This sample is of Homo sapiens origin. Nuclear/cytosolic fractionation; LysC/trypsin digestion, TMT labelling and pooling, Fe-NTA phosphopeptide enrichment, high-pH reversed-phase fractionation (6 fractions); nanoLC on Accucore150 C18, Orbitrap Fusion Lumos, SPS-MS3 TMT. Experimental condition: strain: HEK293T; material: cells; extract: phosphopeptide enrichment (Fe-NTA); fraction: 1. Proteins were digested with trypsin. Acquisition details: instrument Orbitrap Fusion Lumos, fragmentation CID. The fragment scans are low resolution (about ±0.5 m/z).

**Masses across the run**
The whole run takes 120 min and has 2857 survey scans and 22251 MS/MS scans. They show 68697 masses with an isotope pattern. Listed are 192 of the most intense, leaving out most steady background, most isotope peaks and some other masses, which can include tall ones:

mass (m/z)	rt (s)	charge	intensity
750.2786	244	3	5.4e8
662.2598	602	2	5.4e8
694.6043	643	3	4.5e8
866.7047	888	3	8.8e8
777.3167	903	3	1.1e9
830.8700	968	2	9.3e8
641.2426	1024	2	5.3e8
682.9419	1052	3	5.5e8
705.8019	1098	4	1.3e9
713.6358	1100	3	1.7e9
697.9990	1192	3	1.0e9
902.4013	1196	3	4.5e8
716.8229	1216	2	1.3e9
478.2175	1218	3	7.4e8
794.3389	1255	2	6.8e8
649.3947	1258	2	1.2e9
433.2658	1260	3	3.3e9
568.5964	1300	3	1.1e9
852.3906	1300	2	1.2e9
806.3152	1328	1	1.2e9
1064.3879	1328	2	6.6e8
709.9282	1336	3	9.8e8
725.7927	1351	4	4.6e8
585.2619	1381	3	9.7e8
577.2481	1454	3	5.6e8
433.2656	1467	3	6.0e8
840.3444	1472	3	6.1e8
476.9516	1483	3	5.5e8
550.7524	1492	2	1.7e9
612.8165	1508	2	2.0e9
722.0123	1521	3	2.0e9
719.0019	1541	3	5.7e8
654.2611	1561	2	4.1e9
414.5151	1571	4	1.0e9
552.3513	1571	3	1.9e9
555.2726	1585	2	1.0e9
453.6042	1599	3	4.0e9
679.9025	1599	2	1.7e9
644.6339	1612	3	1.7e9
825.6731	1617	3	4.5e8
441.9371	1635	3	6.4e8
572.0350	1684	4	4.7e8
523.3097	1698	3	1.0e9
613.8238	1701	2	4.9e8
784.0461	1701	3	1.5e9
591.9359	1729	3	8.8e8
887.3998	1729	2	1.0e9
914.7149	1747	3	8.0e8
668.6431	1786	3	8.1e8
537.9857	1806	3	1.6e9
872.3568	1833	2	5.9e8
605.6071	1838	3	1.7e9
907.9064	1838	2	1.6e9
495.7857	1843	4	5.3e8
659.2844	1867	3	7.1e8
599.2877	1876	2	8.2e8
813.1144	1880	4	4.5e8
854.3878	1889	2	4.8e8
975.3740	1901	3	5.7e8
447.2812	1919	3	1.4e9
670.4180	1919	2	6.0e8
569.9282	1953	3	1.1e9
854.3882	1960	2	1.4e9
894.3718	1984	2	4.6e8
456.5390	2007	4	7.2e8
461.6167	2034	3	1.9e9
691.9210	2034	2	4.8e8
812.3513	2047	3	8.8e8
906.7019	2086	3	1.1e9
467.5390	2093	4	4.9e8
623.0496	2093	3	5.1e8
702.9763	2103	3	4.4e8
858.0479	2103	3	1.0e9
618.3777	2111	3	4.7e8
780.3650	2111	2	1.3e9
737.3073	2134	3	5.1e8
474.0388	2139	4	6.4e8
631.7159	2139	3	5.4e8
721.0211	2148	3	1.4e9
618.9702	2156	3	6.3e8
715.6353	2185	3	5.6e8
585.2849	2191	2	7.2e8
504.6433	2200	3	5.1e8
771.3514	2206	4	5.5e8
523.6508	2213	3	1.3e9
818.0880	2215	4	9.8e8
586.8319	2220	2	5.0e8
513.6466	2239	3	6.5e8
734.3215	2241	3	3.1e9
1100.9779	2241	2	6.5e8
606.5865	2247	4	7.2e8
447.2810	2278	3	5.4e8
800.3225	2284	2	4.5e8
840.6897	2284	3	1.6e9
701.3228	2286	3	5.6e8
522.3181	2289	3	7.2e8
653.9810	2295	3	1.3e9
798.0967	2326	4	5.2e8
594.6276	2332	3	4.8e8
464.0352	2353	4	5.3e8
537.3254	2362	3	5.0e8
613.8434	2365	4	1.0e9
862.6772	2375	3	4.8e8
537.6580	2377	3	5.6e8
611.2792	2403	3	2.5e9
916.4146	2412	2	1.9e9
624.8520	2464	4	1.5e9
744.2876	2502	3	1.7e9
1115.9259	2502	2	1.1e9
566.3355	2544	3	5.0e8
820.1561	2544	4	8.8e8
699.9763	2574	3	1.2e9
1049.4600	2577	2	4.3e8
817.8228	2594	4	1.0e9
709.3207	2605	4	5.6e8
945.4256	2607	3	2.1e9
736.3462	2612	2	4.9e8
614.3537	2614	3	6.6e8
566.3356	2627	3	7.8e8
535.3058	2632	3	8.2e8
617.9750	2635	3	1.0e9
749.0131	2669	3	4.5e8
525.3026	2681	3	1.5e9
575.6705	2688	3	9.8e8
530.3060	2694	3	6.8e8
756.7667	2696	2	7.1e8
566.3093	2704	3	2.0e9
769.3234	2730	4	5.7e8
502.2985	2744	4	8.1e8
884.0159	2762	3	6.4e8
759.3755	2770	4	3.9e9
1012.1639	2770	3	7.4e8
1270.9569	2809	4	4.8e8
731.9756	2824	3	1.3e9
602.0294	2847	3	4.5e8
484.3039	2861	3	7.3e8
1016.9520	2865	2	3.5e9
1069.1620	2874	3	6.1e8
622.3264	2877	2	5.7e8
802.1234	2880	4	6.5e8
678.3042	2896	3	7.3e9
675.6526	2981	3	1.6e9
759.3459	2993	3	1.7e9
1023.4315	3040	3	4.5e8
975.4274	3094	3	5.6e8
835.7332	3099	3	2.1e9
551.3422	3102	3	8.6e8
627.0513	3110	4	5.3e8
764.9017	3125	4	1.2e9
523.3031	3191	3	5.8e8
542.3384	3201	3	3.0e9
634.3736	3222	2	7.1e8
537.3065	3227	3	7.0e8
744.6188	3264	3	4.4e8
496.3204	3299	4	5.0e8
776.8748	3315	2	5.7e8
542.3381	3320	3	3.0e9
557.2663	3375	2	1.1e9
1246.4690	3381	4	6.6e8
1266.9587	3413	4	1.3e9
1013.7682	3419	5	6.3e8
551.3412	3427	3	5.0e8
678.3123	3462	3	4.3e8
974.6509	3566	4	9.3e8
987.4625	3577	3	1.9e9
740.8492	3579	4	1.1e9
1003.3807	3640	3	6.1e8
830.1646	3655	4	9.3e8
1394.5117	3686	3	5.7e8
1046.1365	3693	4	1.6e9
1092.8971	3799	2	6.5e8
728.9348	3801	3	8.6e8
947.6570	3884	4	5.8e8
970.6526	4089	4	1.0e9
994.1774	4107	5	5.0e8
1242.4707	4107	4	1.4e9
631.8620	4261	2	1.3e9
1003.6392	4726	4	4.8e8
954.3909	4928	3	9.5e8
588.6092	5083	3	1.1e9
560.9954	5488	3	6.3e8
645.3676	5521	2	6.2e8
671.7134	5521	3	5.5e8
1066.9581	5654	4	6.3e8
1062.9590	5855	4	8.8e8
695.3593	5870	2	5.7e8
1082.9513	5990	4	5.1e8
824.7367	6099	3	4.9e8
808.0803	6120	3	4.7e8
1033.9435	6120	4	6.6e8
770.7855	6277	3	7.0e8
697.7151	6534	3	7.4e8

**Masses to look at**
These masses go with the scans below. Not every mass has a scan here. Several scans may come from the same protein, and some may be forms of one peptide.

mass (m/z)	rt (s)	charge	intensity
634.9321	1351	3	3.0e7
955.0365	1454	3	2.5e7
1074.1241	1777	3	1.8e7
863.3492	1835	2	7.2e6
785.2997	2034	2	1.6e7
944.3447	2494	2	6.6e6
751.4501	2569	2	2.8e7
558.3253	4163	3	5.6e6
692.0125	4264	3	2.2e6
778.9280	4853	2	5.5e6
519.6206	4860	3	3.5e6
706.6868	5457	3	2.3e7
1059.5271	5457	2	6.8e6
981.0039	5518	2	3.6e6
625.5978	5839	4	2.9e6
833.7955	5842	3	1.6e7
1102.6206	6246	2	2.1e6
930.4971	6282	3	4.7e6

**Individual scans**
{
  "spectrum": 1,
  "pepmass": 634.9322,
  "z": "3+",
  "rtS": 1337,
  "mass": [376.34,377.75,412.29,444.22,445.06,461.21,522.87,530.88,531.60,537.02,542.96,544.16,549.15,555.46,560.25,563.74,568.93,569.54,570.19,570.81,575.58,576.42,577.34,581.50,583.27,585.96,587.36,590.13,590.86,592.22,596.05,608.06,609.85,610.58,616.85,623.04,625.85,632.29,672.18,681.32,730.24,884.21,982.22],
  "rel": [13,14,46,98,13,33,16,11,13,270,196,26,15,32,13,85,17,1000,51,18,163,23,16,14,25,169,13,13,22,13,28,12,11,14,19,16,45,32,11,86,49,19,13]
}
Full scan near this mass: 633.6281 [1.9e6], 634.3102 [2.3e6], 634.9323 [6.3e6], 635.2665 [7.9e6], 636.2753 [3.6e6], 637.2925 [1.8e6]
Fragment matches:
555.46  y4
575.58  y8^2
730.24  y11^2 +GPR
444.22  b2 +[+229.1629]-VD
681.32  y11-H3PO4^2
412.29  b6-H3PO4^2
625.85  b9-H3PO4^2
445.06  b2+i
Likeliest peptide: [+229.1629]-VDGPRS[+79.9663]PS[+79.9663]YGRS[+79.9663]R (prob. 0.60); or [+229.1629]-VDGPRS[+79.9663]PS[+79.9663]Y[+79.9663]GRSR (prob. 0.05)
Localization is not certain.
From: Serine/arginine-rich splicing factor 1 (SRSF1, Q07955), if the peptide is right

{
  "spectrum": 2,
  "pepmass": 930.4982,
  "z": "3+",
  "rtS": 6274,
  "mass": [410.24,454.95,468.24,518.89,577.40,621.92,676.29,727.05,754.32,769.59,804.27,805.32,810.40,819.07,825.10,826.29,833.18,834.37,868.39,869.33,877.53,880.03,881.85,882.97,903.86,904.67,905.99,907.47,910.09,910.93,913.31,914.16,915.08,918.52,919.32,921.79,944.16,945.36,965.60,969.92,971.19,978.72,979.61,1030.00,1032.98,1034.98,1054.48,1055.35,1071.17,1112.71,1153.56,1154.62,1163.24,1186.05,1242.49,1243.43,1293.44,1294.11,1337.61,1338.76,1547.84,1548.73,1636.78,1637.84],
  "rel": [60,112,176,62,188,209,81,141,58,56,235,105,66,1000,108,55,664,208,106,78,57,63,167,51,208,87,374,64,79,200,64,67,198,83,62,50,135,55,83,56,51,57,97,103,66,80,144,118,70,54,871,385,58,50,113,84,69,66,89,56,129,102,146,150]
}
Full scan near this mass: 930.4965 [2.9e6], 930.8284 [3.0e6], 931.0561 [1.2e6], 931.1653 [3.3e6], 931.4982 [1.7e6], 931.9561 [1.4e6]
Fragment matches:
468.24  y4
833.18  y7 +PST[+79.9663]
1242.49  y11
621.92  y11^2
727.05  y13^2 +PL
1636.78  y15 +PS
819.07  y15^2
868.39  y16^2 +V
754.32  b5
1054.48  b8 +ATQ
1153.56  b9 +V
577.40  b9^2
1337.61  b11 +PS
1547.84  b13 +PL
915.08  b16^2 +PLA
1071.17  b19^2 +QPS
905.99  b16-H2O^2
1112.71  b20-H3PO4^2
834.37  y7+i
1055.35  b8+i
1154.62  b9+i
1243.43  y11+i
1338.76  b11+i
1548.73  b13+i
Likeliest peptide: [+229.1629]-PQALDATQVPSPLPLAQPST[+79.9663]PPVR (prob. 0.70); or [+229.1629]-PQALDATQVPSPLPLAQPS[+79.9663]TPPVR (prob. 0.15)
Localization is not certain.
From: Mediator of RNA polymerase II transcription subunit 26 (MED26, O95402)

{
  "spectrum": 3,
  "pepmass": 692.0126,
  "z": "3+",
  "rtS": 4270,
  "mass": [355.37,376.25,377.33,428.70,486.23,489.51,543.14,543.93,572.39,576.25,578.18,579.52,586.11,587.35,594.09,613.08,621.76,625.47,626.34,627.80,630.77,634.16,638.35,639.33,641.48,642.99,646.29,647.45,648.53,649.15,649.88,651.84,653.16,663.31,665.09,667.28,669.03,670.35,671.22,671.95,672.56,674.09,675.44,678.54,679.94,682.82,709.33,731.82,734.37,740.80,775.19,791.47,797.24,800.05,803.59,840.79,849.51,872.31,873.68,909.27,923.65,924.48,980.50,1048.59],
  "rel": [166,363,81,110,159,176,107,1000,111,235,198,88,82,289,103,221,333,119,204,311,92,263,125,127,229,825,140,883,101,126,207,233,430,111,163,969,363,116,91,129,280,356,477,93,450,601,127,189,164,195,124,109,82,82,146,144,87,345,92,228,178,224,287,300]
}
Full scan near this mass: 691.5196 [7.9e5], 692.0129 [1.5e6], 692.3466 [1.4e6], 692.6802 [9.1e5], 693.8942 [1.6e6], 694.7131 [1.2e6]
Fragment matches:
376.25  y1 +K[+229.1629]
489.51  y2 +L
576.25  y3 +S
663.31  y4 +S
734.37  y5 +A
572.39  b4
709.33  b5 +H
355.37  b5^2
428.70  b6^2 +F
543.93  b8^2 +DD
587.35  b9^2 +S
621.76  b10-H3PO4^2
377.33  y1+i
Likeliest peptide: [+229.1629]-AISAHFDDSS[+79.9663]ASSLK[+229.1629] (prob. 0.60); or [+229.1629]-AISAHFDDS[+79.9663]SASSLK[+229.1629] (prob. 0.20); or [+229.1629]-AISAHFDDSSAS[+79.9663]SLK[+229.1629] (prob. 0.10)
Localization is not certain.
From: Core histone macro-H2A.2 (MACROH2A2, Q9P0M6)

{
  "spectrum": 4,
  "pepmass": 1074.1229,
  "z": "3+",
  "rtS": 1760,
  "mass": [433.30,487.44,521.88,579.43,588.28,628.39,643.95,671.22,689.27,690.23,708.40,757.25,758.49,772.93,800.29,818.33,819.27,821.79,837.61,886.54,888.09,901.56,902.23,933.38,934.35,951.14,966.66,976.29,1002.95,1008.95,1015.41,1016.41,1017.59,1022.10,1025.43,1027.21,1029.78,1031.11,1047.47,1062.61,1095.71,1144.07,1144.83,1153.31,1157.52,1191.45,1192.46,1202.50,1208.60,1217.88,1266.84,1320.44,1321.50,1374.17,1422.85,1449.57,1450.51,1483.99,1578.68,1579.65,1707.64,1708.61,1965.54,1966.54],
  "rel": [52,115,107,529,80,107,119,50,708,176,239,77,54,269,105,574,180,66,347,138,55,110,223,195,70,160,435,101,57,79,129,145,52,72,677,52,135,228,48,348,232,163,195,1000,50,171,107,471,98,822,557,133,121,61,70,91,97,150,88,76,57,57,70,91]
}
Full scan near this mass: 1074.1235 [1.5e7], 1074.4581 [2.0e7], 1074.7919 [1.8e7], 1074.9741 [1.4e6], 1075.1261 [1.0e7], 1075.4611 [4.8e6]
Fragment matches:
689.27  y7
818.33  y8 +E
933.38  y9 +D
1062.61  y10 +E
1191.45  y11 +E
1320.44  y12 +E
1449.57  y13 +E
1578.68  y14 +E
1707.64  y15 +E
487.44  b4^2
628.39  b6^2 +S[+79.9663]D
757.25  b8^2 +EE
821.79  b9^2 +E
886.54  b10^2 +E
951.14  b11^2 +E
1015.41  b12^2 +E
1144.83  b14^2 +EE
1266.84  b16^2 +DE
1422.85  b20^2
671.22  y7-H2O
800.29  y8-H2O
521.88  b5-H3PO4^2
1157.52  b6-H3PO4
579.43  b6-H3PO4^2
643.95  b7-H3PO4^2
708.40  b8-H3PO4^2
772.93  b9-H3PO4^2
837.61  b10-H3PO4^2
902.23  b11-H3PO4^2
966.66  b12-H3PO4^2
1031.11  b13-H3PO4^2
1095.71  b14-H3PO4^2
1153.31  b15-H3PO4^2
1217.88  b16-H3PO4^2
690.23  y7+i
819.27  y8+i
934.35  y9+i
1192.46  y11+i
1321.50  y12+i
1450.51  y13+i
1579.65  y14+i
1708.61  y15+i
Likeliest peptide: [+229.1629]-K[+229.1629]EQES[+79.9663]DEEEEEEEEDEPSGATTR (prob. 0.99)
From: Biorientation of chromosomes in cell division protein 1-like 1 (BOD1L1, Q8NFC6)

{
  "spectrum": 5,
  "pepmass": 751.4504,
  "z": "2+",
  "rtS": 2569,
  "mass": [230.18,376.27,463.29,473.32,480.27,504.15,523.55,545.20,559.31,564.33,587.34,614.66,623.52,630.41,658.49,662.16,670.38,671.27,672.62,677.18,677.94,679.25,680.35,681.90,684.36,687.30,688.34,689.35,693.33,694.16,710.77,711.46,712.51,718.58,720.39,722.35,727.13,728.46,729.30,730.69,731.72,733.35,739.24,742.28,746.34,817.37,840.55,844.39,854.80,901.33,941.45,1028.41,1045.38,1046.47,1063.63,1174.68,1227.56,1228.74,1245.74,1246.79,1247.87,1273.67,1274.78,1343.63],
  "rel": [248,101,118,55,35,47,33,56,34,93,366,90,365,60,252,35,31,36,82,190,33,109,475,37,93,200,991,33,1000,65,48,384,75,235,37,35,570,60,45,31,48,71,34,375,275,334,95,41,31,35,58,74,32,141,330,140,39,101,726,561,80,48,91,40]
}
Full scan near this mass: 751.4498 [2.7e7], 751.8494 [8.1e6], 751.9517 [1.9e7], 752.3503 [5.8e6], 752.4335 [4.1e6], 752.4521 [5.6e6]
Fragment matches:
376.27  y1 +K[+229.1629]
463.29  y2 +S
564.33  y3 +T
844.39  y5 +S[+79.9663]I
587.34  b1 +[+229.1629]-K[+229.1629]
658.49  b2 +A
746.34  y5-H3PO4
817.37  y6-H3PO4
840.55  b4-H3PO4
941.45  b5-H3PO4
559.31  a1
630.41  a2
742.28  parent-H2O^2
Likeliest peptide: [+229.1629]-K[+229.1629]AS[+79.9663]ITSK[+229.1629] (prob. 0.60); or [+229.1629]-K[+229.1629]AS[+79.9663]LTSK[+229.1629] (prob. 0.35)
These differ only by I and L, which have the same mass.
From: Biorientation of chromosomes in cell division protein 1-like 1 (BOD1L1, Q8NFC6) (or a close relative)

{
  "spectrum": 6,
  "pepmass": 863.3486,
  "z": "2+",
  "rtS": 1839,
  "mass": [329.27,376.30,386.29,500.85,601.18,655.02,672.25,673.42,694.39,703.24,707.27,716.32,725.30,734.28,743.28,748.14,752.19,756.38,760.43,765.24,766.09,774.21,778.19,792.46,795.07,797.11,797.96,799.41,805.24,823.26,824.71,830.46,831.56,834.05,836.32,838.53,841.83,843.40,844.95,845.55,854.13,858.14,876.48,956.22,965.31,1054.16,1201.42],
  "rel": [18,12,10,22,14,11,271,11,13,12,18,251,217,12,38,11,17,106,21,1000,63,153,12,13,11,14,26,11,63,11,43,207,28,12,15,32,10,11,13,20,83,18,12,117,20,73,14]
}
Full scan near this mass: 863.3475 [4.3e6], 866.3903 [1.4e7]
Fragment matches:
1054.16  y8
672.25  b4
956.22  y8-H3PO4
854.13  parent-H2O^2
673.42  b4+i
Likeliest peptide: [+229.1629]-RGNDPLT[+79.9663]S[+79.9663]S[+79.9663]PGR (prob. 0.55)
From: DNA replication licensing factor MCM2 (MCM2, P49736), if the peptide is right

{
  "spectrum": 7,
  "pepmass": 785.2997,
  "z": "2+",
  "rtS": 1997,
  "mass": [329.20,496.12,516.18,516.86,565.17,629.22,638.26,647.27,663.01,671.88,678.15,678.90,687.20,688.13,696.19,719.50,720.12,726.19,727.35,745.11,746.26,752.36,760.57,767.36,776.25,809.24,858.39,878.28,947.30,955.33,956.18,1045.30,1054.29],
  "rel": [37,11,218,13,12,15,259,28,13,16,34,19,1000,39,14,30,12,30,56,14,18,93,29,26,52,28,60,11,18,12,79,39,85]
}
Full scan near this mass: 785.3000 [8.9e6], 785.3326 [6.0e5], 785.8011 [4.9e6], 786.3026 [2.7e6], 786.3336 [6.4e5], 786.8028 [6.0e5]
Fragment matches:
329.20  y3 +PGR
496.12  y4 +S[+79.9663]
1054.29  y8
516.18  b3 +[+229.1629]-GND
726.19  b5 +PL
565.17  y5-H3PO4
746.26  y6-H3PO4
956.18  y8-H3PO4
809.24  b6-H3PO4
776.25  parent-H2O^2
Likeliest peptide: [+229.1629]-GNDPLT[+79.9663]S[+79.9663]S[+79.9663]PGR (prob. 0.99)
From: DNA replication licensing factor MCM2 (MCM2, P49736)

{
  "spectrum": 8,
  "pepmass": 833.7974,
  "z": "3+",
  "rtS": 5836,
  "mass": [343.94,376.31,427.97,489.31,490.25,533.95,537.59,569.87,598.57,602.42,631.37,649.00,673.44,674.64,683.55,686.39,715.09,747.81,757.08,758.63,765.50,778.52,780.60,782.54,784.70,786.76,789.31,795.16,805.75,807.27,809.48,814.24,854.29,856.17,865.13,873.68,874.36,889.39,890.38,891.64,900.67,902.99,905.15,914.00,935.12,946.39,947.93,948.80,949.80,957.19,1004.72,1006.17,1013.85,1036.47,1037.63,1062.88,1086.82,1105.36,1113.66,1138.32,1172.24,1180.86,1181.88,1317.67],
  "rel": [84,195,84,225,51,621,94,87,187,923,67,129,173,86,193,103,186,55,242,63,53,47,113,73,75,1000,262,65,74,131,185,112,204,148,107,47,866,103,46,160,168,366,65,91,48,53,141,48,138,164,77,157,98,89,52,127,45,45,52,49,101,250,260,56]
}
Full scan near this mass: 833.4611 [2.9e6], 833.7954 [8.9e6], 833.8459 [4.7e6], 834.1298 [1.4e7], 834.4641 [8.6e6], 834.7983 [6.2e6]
Fragment matches:
376.31  y1 +K[+229.1629]
489.31  y2 +L
602.42  y3 +L
673.44  y4 +A
889.39  y6 +SE
1036.47  y7 +F
686.39  b2 +[+229.1629]-VK[+229.1629]
343.94  b2^2
427.97  b4^2 +PA
533.95  b6^2 +PD
598.57  b7^2 +E
649.00  b8^2 +T
805.75  b10^2 +S[+79.9663]F
914.00  b12^2 +SE
949.80  b13^2 +A
1006.17  b14^2 +L
1062.88  b15^2 +L
765.50  b3-H2O
683.55  b9-H3PO4^2
757.08  b10-H3PO4^2
865.13  b12-H3PO4^2
900.67  b13-H3PO4^2
957.19  b14-H3PO4^2
1013.85  b15-H3PO4^2
490.25  y2+i
674.64  y4+i
890.38  y6+i
1037.63  y7+i
Likeliest peptide: [+229.1629]-VK[+229.1629]PAPDETS[+79.9663]FSEALLK[+229.1629] (prob. 0.90); or [+229.1629]-VK[+229.1629]PAPDET[+79.9663]SFSEALLK[+229.1629] (prob. 0.05)
Localization is not certain.
From: Interleukin enhancer-binding factor 2 (ILF2, Q12905)

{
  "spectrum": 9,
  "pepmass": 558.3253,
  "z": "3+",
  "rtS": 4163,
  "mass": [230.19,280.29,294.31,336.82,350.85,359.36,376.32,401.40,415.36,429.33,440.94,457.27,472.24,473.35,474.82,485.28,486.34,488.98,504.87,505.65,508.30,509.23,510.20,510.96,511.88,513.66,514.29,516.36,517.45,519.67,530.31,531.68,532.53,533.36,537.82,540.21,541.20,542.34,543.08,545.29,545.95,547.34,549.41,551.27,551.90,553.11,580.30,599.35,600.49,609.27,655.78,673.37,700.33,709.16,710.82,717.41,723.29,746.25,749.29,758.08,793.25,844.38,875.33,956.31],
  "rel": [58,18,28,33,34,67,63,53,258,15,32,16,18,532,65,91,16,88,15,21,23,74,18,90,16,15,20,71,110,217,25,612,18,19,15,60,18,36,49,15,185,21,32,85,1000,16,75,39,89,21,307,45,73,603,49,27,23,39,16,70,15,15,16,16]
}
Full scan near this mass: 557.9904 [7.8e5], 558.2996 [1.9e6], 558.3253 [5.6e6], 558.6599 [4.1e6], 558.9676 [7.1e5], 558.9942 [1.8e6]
Fragment matches:
376.32  y1 +K[+229.1629]
473.35  y2 +P
294.31  b1^2 +[+229.1629]-K[+229.1629]
350.85  b2^2 +L
415.36  b3^2 +E
488.98  b4^2 +F
517.45  b5^2 +G
359.36  y1-NH3
542.34  y3-H3PO4
599.35  y4-H3PO4
551.90  b6-H3PO4^2
600.49  b7-H3PO4^2
Likeliest peptide: [+229.1629]-K[+229.1629]LEFGS[+79.9663]PK[+229.1629] (prob. 0.99)
From: Protein phosphatase Slingshot homolog 1 (SSH1, Q8WYL5)

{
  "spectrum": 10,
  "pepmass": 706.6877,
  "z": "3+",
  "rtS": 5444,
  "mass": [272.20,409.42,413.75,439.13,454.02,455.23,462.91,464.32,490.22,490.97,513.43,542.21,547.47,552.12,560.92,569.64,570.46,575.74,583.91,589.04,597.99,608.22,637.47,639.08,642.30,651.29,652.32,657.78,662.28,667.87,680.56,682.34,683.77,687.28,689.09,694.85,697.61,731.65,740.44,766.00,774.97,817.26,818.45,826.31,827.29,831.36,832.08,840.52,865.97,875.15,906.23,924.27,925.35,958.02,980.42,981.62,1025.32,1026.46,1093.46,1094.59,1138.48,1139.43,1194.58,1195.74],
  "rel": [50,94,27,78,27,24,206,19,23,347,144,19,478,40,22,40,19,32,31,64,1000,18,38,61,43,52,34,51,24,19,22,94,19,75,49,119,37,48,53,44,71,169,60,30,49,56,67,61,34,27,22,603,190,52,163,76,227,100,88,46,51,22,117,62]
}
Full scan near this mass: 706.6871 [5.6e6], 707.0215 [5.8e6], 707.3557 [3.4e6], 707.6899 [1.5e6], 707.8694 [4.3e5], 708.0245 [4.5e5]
Fragment matches:
439.13  y3 +S[+79.9663]PR
552.12  y4 +L
639.08  y5 +S
827.29  y7 +ST
924.27  y8 +P
462.91  y8^2
1025.32  y9 +T
513.43  y9^2
1138.48  y10 +I
569.64  y10^2
651.29  y11^2 +Y
542.21  b4
817.26  b6 +QF
409.42  b6^2
980.42  b7 +Y
490.97  b7^2
1093.46  b8 +I
547.47  b8^2
1194.58  b9 +T
597.99  b9^2
840.52  b14^2
826.31  y8-H3PO4
413.75  y8-H3PO4^2
831.36  b14-H2O^2
818.45  b6+i
925.35  y8+i
981.62  b7+i
1026.46  y9+i
1094.59  b8+i
1139.43  y10+i
1195.74  b9+i
Likeliest peptide: [+229.1629]-GPASQFYITPSTSLS[+79.9663]PR (prob. 0.95)
From: YLP motif-containing protein 1 (YLPM1, P49750)

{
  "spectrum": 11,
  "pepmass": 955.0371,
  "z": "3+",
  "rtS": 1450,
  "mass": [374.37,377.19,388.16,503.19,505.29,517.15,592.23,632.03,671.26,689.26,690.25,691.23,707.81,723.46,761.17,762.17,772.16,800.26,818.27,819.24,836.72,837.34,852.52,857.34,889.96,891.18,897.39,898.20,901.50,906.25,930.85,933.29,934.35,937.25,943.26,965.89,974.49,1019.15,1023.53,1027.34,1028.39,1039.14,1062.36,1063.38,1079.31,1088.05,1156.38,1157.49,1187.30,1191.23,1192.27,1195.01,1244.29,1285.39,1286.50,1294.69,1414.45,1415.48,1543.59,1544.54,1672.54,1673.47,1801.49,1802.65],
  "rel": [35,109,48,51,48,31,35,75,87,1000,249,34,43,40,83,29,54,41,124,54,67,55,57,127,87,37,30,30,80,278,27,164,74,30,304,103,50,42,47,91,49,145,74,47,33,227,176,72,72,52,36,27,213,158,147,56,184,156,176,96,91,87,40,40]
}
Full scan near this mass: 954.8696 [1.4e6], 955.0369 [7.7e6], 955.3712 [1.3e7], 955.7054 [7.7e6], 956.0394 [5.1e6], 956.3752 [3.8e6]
Compared with scan 4, the neutral mass is about 357.26 Da lighter. The peaks in common include scan 4's y7, y8, y9 and y10. Shifted by that mass, divided by the ion's charge: scan 4's b12^2 to 836.72 (b11^2 here), b14^2 to 965.89 (b13^2 here), b16^2 to 1088.05 (b15^2 here).
Fragment matches:
377.19  y3 +TTR
505.29  y5 +GA
592.23  y6 +S
689.26  y7 +P
818.27  y8 +E
933.29  y9 +D
1062.36  y10 +E
898.20  b5
1027.34  b6 +E
1156.38  b7 +E
1285.39  b8 +E
1414.45  b9 +E
1543.59  b10 +E
1672.54  b11 +E
836.72  b11^2
1801.49  b12 +E
901.50  b12^2
965.89  b13^2 +E
1023.53  b14^2 +D
1088.05  b15^2 +E
671.26  y7-H2O
852.52  b12-H3PO4^2
1039.14  b15-H3PO4^2
1195.01  b19-H3PO4^2
690.25  y7+i
819.24  y8+i
934.35  y9+i
1028.39  b6+i
1063.38  y10+i
1157.49  b7+i
1286.50  b8+i
1415.48  b9+i
1544.54  b10+i
1673.47  b11+i
1802.65  b12+i
Likeliest peptide: [+229.1629]-EQES[+79.9663]DEEEEEEEEDEPSGATTR (prob. 0.99)
From: Biorientation of chromosomes in cell division protein 1-like 1 (BOD1L1, Q8NFC6)

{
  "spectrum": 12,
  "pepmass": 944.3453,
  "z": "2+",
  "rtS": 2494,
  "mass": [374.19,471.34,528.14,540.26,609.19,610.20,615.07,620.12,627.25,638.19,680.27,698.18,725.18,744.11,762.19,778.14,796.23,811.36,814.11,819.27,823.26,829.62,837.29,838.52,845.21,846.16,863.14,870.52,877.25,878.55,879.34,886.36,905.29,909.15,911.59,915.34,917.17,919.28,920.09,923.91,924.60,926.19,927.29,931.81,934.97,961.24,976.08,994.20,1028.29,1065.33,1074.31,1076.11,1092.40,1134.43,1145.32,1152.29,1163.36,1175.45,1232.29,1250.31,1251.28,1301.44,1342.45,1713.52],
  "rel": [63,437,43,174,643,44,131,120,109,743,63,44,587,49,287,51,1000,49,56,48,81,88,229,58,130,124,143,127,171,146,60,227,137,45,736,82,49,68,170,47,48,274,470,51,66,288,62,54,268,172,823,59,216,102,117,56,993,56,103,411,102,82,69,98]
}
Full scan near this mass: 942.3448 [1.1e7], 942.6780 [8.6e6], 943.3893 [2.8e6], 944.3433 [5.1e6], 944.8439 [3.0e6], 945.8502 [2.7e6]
Fragment matches:
374.19  y3 +AQR
471.34  y4 +P
638.19  y5 +S[+79.9663]
725.18  y6 +S
796.23  y7 +A
927.29  y8 +M
1028.29  y9 +T
1175.45  y10 +F
1342.45  y11 +S[+79.9663]
823.26  y14^2 +SSE
961.24  b8
1092.40  b9 +M
1163.36  b10 +A
1250.31  b11 +S
1713.52  b15
540.26  y5-H3PO4
620.12  y5-H2O
627.25  y6-H3PO4
698.18  y7-H3PO4
909.15  y8-H2O
528.14  b5-H2O
615.07  b6-H3PO4
762.19  b7-H3PO4
863.14  b8-H3PO4
994.20  b9-H3PO4
1074.31  b9-H2O
1065.33  b10-H3PO4
1145.32  b10-H2O
1152.29  b11-H3PO4
1232.29  b11-H2O
1251.28  b11+i
Likeliest peptide: [+42.0106]-AESSES[+79.9663]FTMASS[+79.9663]PAQR (prob. 0.50); or [+42.0106]-AESS[+79.9663]ESFTMASS[+79.9663]PAQR (prob. 0.25); or [+42.0106]-AES[+79.9663]SESFTMASS[+79.9663]PAQR (prob. 0.20)
Localization is not certain.
From: DNA replication licensing factor MCM2 (MCM2, P49736)

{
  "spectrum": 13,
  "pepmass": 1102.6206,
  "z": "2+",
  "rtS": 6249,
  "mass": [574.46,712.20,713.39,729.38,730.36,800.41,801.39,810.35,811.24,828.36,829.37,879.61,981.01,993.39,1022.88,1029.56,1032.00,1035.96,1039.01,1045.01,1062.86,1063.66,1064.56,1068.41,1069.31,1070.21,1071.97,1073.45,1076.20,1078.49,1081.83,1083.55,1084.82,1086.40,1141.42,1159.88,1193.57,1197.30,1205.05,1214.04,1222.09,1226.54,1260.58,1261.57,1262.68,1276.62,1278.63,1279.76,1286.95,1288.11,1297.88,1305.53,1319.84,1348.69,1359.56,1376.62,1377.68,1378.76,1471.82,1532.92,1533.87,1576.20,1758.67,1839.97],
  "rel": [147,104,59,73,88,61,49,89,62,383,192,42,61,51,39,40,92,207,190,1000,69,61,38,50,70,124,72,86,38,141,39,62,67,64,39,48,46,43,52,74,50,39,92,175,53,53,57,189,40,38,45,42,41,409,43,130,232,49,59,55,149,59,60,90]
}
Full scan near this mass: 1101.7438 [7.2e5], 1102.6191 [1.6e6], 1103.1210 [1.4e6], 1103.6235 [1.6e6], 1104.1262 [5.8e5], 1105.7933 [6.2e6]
Fragment matches:
574.46  y3 +PTK[+229.1629]
828.36  y5 +SS[+79.9663]
1279.76  y10
1376.62  y11 +P
729.38  b5
730.36  y5-H3PO4
1068.41  y9-H3PO4
1261.57  y10-H2O
1278.63  y11-H3PO4
1377.68  y12-H3PO4
1532.92  b14-H3PO4
800.41  a6
810.35  b6-H2O or y5-H2O
829.37  y5+i
1378.76  y12-H3PO4+i
Likeliest peptide: [+229.1629]-TPITSVPLGPLASS[+79.9663]PTK[+229.1629] (prob. 0.75); or [+229.1629]-TPITSVPLGPLAS[+79.9663]SPTK[+229.1629] (prob. 0.10)
Localization is not certain.
From: Zinc finger homeobox protein 3 (ZFHX3, Q15911)

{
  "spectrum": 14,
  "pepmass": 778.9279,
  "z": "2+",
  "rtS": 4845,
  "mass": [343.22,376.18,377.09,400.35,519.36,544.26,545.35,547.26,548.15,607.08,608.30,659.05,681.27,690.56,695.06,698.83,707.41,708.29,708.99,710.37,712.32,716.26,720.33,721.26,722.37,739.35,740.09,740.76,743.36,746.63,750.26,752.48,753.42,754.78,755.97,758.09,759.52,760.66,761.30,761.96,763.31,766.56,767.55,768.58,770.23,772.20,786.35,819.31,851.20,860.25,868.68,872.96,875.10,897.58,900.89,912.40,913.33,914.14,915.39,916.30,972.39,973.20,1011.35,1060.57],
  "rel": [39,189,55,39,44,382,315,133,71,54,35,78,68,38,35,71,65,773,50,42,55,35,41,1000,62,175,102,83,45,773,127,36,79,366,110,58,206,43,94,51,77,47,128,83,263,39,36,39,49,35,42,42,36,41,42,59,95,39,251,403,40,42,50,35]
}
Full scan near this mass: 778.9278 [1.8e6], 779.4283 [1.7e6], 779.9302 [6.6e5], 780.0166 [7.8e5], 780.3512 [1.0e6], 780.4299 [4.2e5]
Fragment matches:
376.18  y1 +K[+229.1629]
544.26  y3 +PA
913.33  y6 +STT[+79.9663]
343.22  b1 +[+229.1629]-I
400.35  b2 +G
547.26  b3 +F
708.29  y4-NH3
912.40  y7-H3PO4
915.39  b7-H3PO4
519.36  a3
377.09  y1+i
914.14  y6+i
Likeliest peptide: [+229.1629]-IGFPSTT[+79.9663]PAK[+229.1629] (prob. 0.55); or [+229.1629]-IGFPS[+79.9663]TTPAK[+229.1629] (prob. 0.40); or [+229.1629]-IGFPST[+79.9663]TPAK[+229.1629] (prob. 0.05)
Localization is not certain.
From: CAP-Gly domain-containing linker protein 1 (CLIP1, P30622)

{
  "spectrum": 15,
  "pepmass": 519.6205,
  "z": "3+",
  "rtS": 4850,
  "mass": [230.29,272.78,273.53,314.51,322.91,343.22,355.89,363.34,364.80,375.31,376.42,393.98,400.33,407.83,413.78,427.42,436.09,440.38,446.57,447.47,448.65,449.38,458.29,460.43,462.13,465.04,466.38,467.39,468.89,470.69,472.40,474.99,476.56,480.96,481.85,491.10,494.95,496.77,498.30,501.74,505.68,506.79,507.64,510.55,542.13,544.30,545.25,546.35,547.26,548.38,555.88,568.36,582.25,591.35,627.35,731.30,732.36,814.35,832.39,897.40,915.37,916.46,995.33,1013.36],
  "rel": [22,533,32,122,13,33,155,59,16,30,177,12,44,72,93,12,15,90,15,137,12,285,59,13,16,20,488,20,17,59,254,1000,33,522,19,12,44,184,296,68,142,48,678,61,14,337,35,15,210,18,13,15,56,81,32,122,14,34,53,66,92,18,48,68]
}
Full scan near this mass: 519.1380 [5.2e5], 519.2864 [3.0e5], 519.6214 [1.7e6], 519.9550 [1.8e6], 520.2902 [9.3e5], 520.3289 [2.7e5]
Fragment matches:
376.42  y1 +K[+229.1629]
447.47  y2 +A
544.30  y3 +P
272.78  y3^2
363.34  y4^2 +T[+79.9663]
413.78  y5^2 +T
505.68  y7^2 +PS
343.22  b1 +[+229.1629]-I
400.33  b2 +G
547.26  b3 +F
731.30  b5 +PS
832.39  b6 +T
1013.36  b7 +T[+79.9663]
507.64  b7^2
591.35  b9^2 +PA
627.35  y4-H3PO4
496.77  y7-H2O^2
814.35  b6-H2O
407.83  b6-H2O^2
915.37  b7-H3PO4
995.33  b7-H2O
458.29  b7-H3PO4^2
498.30  b7-H2O^2
582.25  b9-H2O^2
448.65  y2+i
545.25  y3+i
548.38  b3+i
732.36  b5+i
916.46  b7-H3PO4+i
Likeliest peptide: [+229.1629]-IGFPSTT[+79.9663]PAK[+229.1629] (prob. 0.98)
From: CAP-Gly domain-containing linker protein 1 (CLIP1, P30622)

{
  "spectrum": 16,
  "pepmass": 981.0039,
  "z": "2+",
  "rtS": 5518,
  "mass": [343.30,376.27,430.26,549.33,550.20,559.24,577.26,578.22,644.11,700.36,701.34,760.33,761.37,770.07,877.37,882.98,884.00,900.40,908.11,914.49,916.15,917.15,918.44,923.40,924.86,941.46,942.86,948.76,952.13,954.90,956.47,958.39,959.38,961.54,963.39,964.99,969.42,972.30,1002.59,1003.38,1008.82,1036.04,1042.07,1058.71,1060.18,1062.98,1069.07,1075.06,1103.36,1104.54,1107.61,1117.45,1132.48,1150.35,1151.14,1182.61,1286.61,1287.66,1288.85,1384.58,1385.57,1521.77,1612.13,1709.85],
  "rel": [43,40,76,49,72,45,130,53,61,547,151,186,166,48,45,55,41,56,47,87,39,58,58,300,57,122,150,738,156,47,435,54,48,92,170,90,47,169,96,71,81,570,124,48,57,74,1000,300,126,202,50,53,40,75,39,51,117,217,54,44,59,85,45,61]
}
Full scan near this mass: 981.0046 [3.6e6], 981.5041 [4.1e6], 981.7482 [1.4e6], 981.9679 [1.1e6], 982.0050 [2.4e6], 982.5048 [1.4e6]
Fragment matches:
376.27  y1 +K[+229.1629]
550.20  y3 +SS
760.33  y5 +PL
1287.66  y10
1384.58  y11 +P
343.30  b1 +[+229.1629]-I
430.26  b2 +S
577.26  b3 +F
958.39  y7-H3PO4
1132.48  y9-H3PO4
1286.61  y11-H3PO4
559.24  b3-H2O
1103.36  b9-H3PO4
549.33  a3
877.37  a7
578.22  b3+i
1288.85  y10+i
Likeliest peptide: [+229.1629]-ISFPGSSES[+79.9663]PLSSK[+229.1629] (prob. 0.65); or [+229.1629]-ISFPGSS[+79.9663]ESPLSSK[+229.1629] (prob. 0.10); or [+229.1629]-ISFPGS[+79.9663]SESPLSSK[+229.1629] (prob. 0.10)
Localization is not certain.
From: Zinc finger homeobox protein 3 (ZFHX3, Q15911)

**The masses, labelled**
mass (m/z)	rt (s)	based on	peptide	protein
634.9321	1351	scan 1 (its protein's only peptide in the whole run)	[+229.1629]-VDGPRS[+79.9663]PS[+79.9663]YGRS[+79.9663]R (uncertain)	SRSF1, if the peptide is right (rests on one peptide)
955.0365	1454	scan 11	[+229.1629]-EQES[+79.9663]DEEEEEEEEDEPSGATTR	BOD1L1
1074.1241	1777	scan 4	[+229.1629]-K[+229.1629]EQES[+79.9663]DEEEEEEEEDEPSGATTR	BOD1L1
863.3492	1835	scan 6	[+229.1629]-RGNDPLT[+79.9663]S[+79.9663]S[+79.9663]PGR (uncertain)	MCM2, if the peptide is right
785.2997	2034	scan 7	[+229.1629]-GNDPLT[+79.9663]S[+79.9663]S[+79.9663]PGR	MCM2
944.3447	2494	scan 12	[+42.0106]-AESSES[+79.9663]FTMASS[+79.9663]PAQR (site uncertain)	MCM2
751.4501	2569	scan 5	[+229.1629]-K[+229.1629]AS[+79.9663]ITSK[+229.1629] (I or L uncertain)	BOD1L1 (or a close relative)
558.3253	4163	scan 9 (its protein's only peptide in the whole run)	[+229.1629]-K[+229.1629]LEFGS[+79.9663]PK[+229.1629]	SSH1 (rests on one peptide)
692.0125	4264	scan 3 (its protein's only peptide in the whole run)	[+229.1629]-AISAHFDDSS[+79.9663]ASSLK[+229.1629] (site uncertain)	MACROH2A2 (rests on one peptide)
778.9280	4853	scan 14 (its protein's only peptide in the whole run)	[+229.1629]-IGFPSTT[+79.9663]PAK[+229.1629] (site uncertain)	CLIP1 (rests on one peptide)
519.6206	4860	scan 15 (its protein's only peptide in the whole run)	[+229.1629]-IGFPSTT[+79.9663]PAK[+229.1629]	CLIP1 (rests on one peptide)
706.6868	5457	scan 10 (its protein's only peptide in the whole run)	[+229.1629]-GPASQFYITPSTSLS[+79.9663]PR	YLPM1 (rests on one peptide)
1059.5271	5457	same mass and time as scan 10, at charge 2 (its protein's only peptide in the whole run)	[+229.1629]-GPASQFYITPSTSLS[+79.9663]PR	YLPM1 (rests on one peptide)
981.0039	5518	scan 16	[+229.1629]-ISFPGSSES[+79.9663]PLSSK[+229.1629] (site uncertain)	ZFHX3
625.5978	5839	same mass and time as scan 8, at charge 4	[+229.1629]-VK[+229.1629]PAPDETS[+79.9663]FSEALLK[+229.1629] (site uncertain)	ILF2
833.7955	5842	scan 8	[+229.1629]-VK[+229.1629]PAPDETS[+79.9663]FSEALLK[+229.1629] (site uncertain)	ILF2
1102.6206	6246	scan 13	[+229.1629]-TPITSVPLGPLASS[+79.9663]PTK[+229.1629] (site uncertain)	ZFHX3
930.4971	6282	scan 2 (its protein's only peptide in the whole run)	[+229.1629]-PQALDATQVPSPLPLAQPST[+79.9663]PPVR (site uncertain)	MED26 (rests on one peptide)

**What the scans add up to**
- Scans 4, 5 and 11: 3 peptides of Biorientation of chromosomes in cell division protein 1-like 1 (BOD1L1, Q8NFC6). These scans cover residues 1357-1363 and 2982-3004 of its 3051 residues. 1 of the peptides could also come from a close relative.
- Scans 7 and 12: 2 peptides of DNA replication licensing factor MCM2 (MCM2, P49736). These scans cover residues 2-17 and 20-30 of its 904 residues. Scan 6 may belong here too.
- Scans 13 and 16: 2 peptides of Zinc finger homeobox protein 3 (ZFHX3, Q15911). These scans cover residues 413-429 and 1196-1209 of its 3703 residues.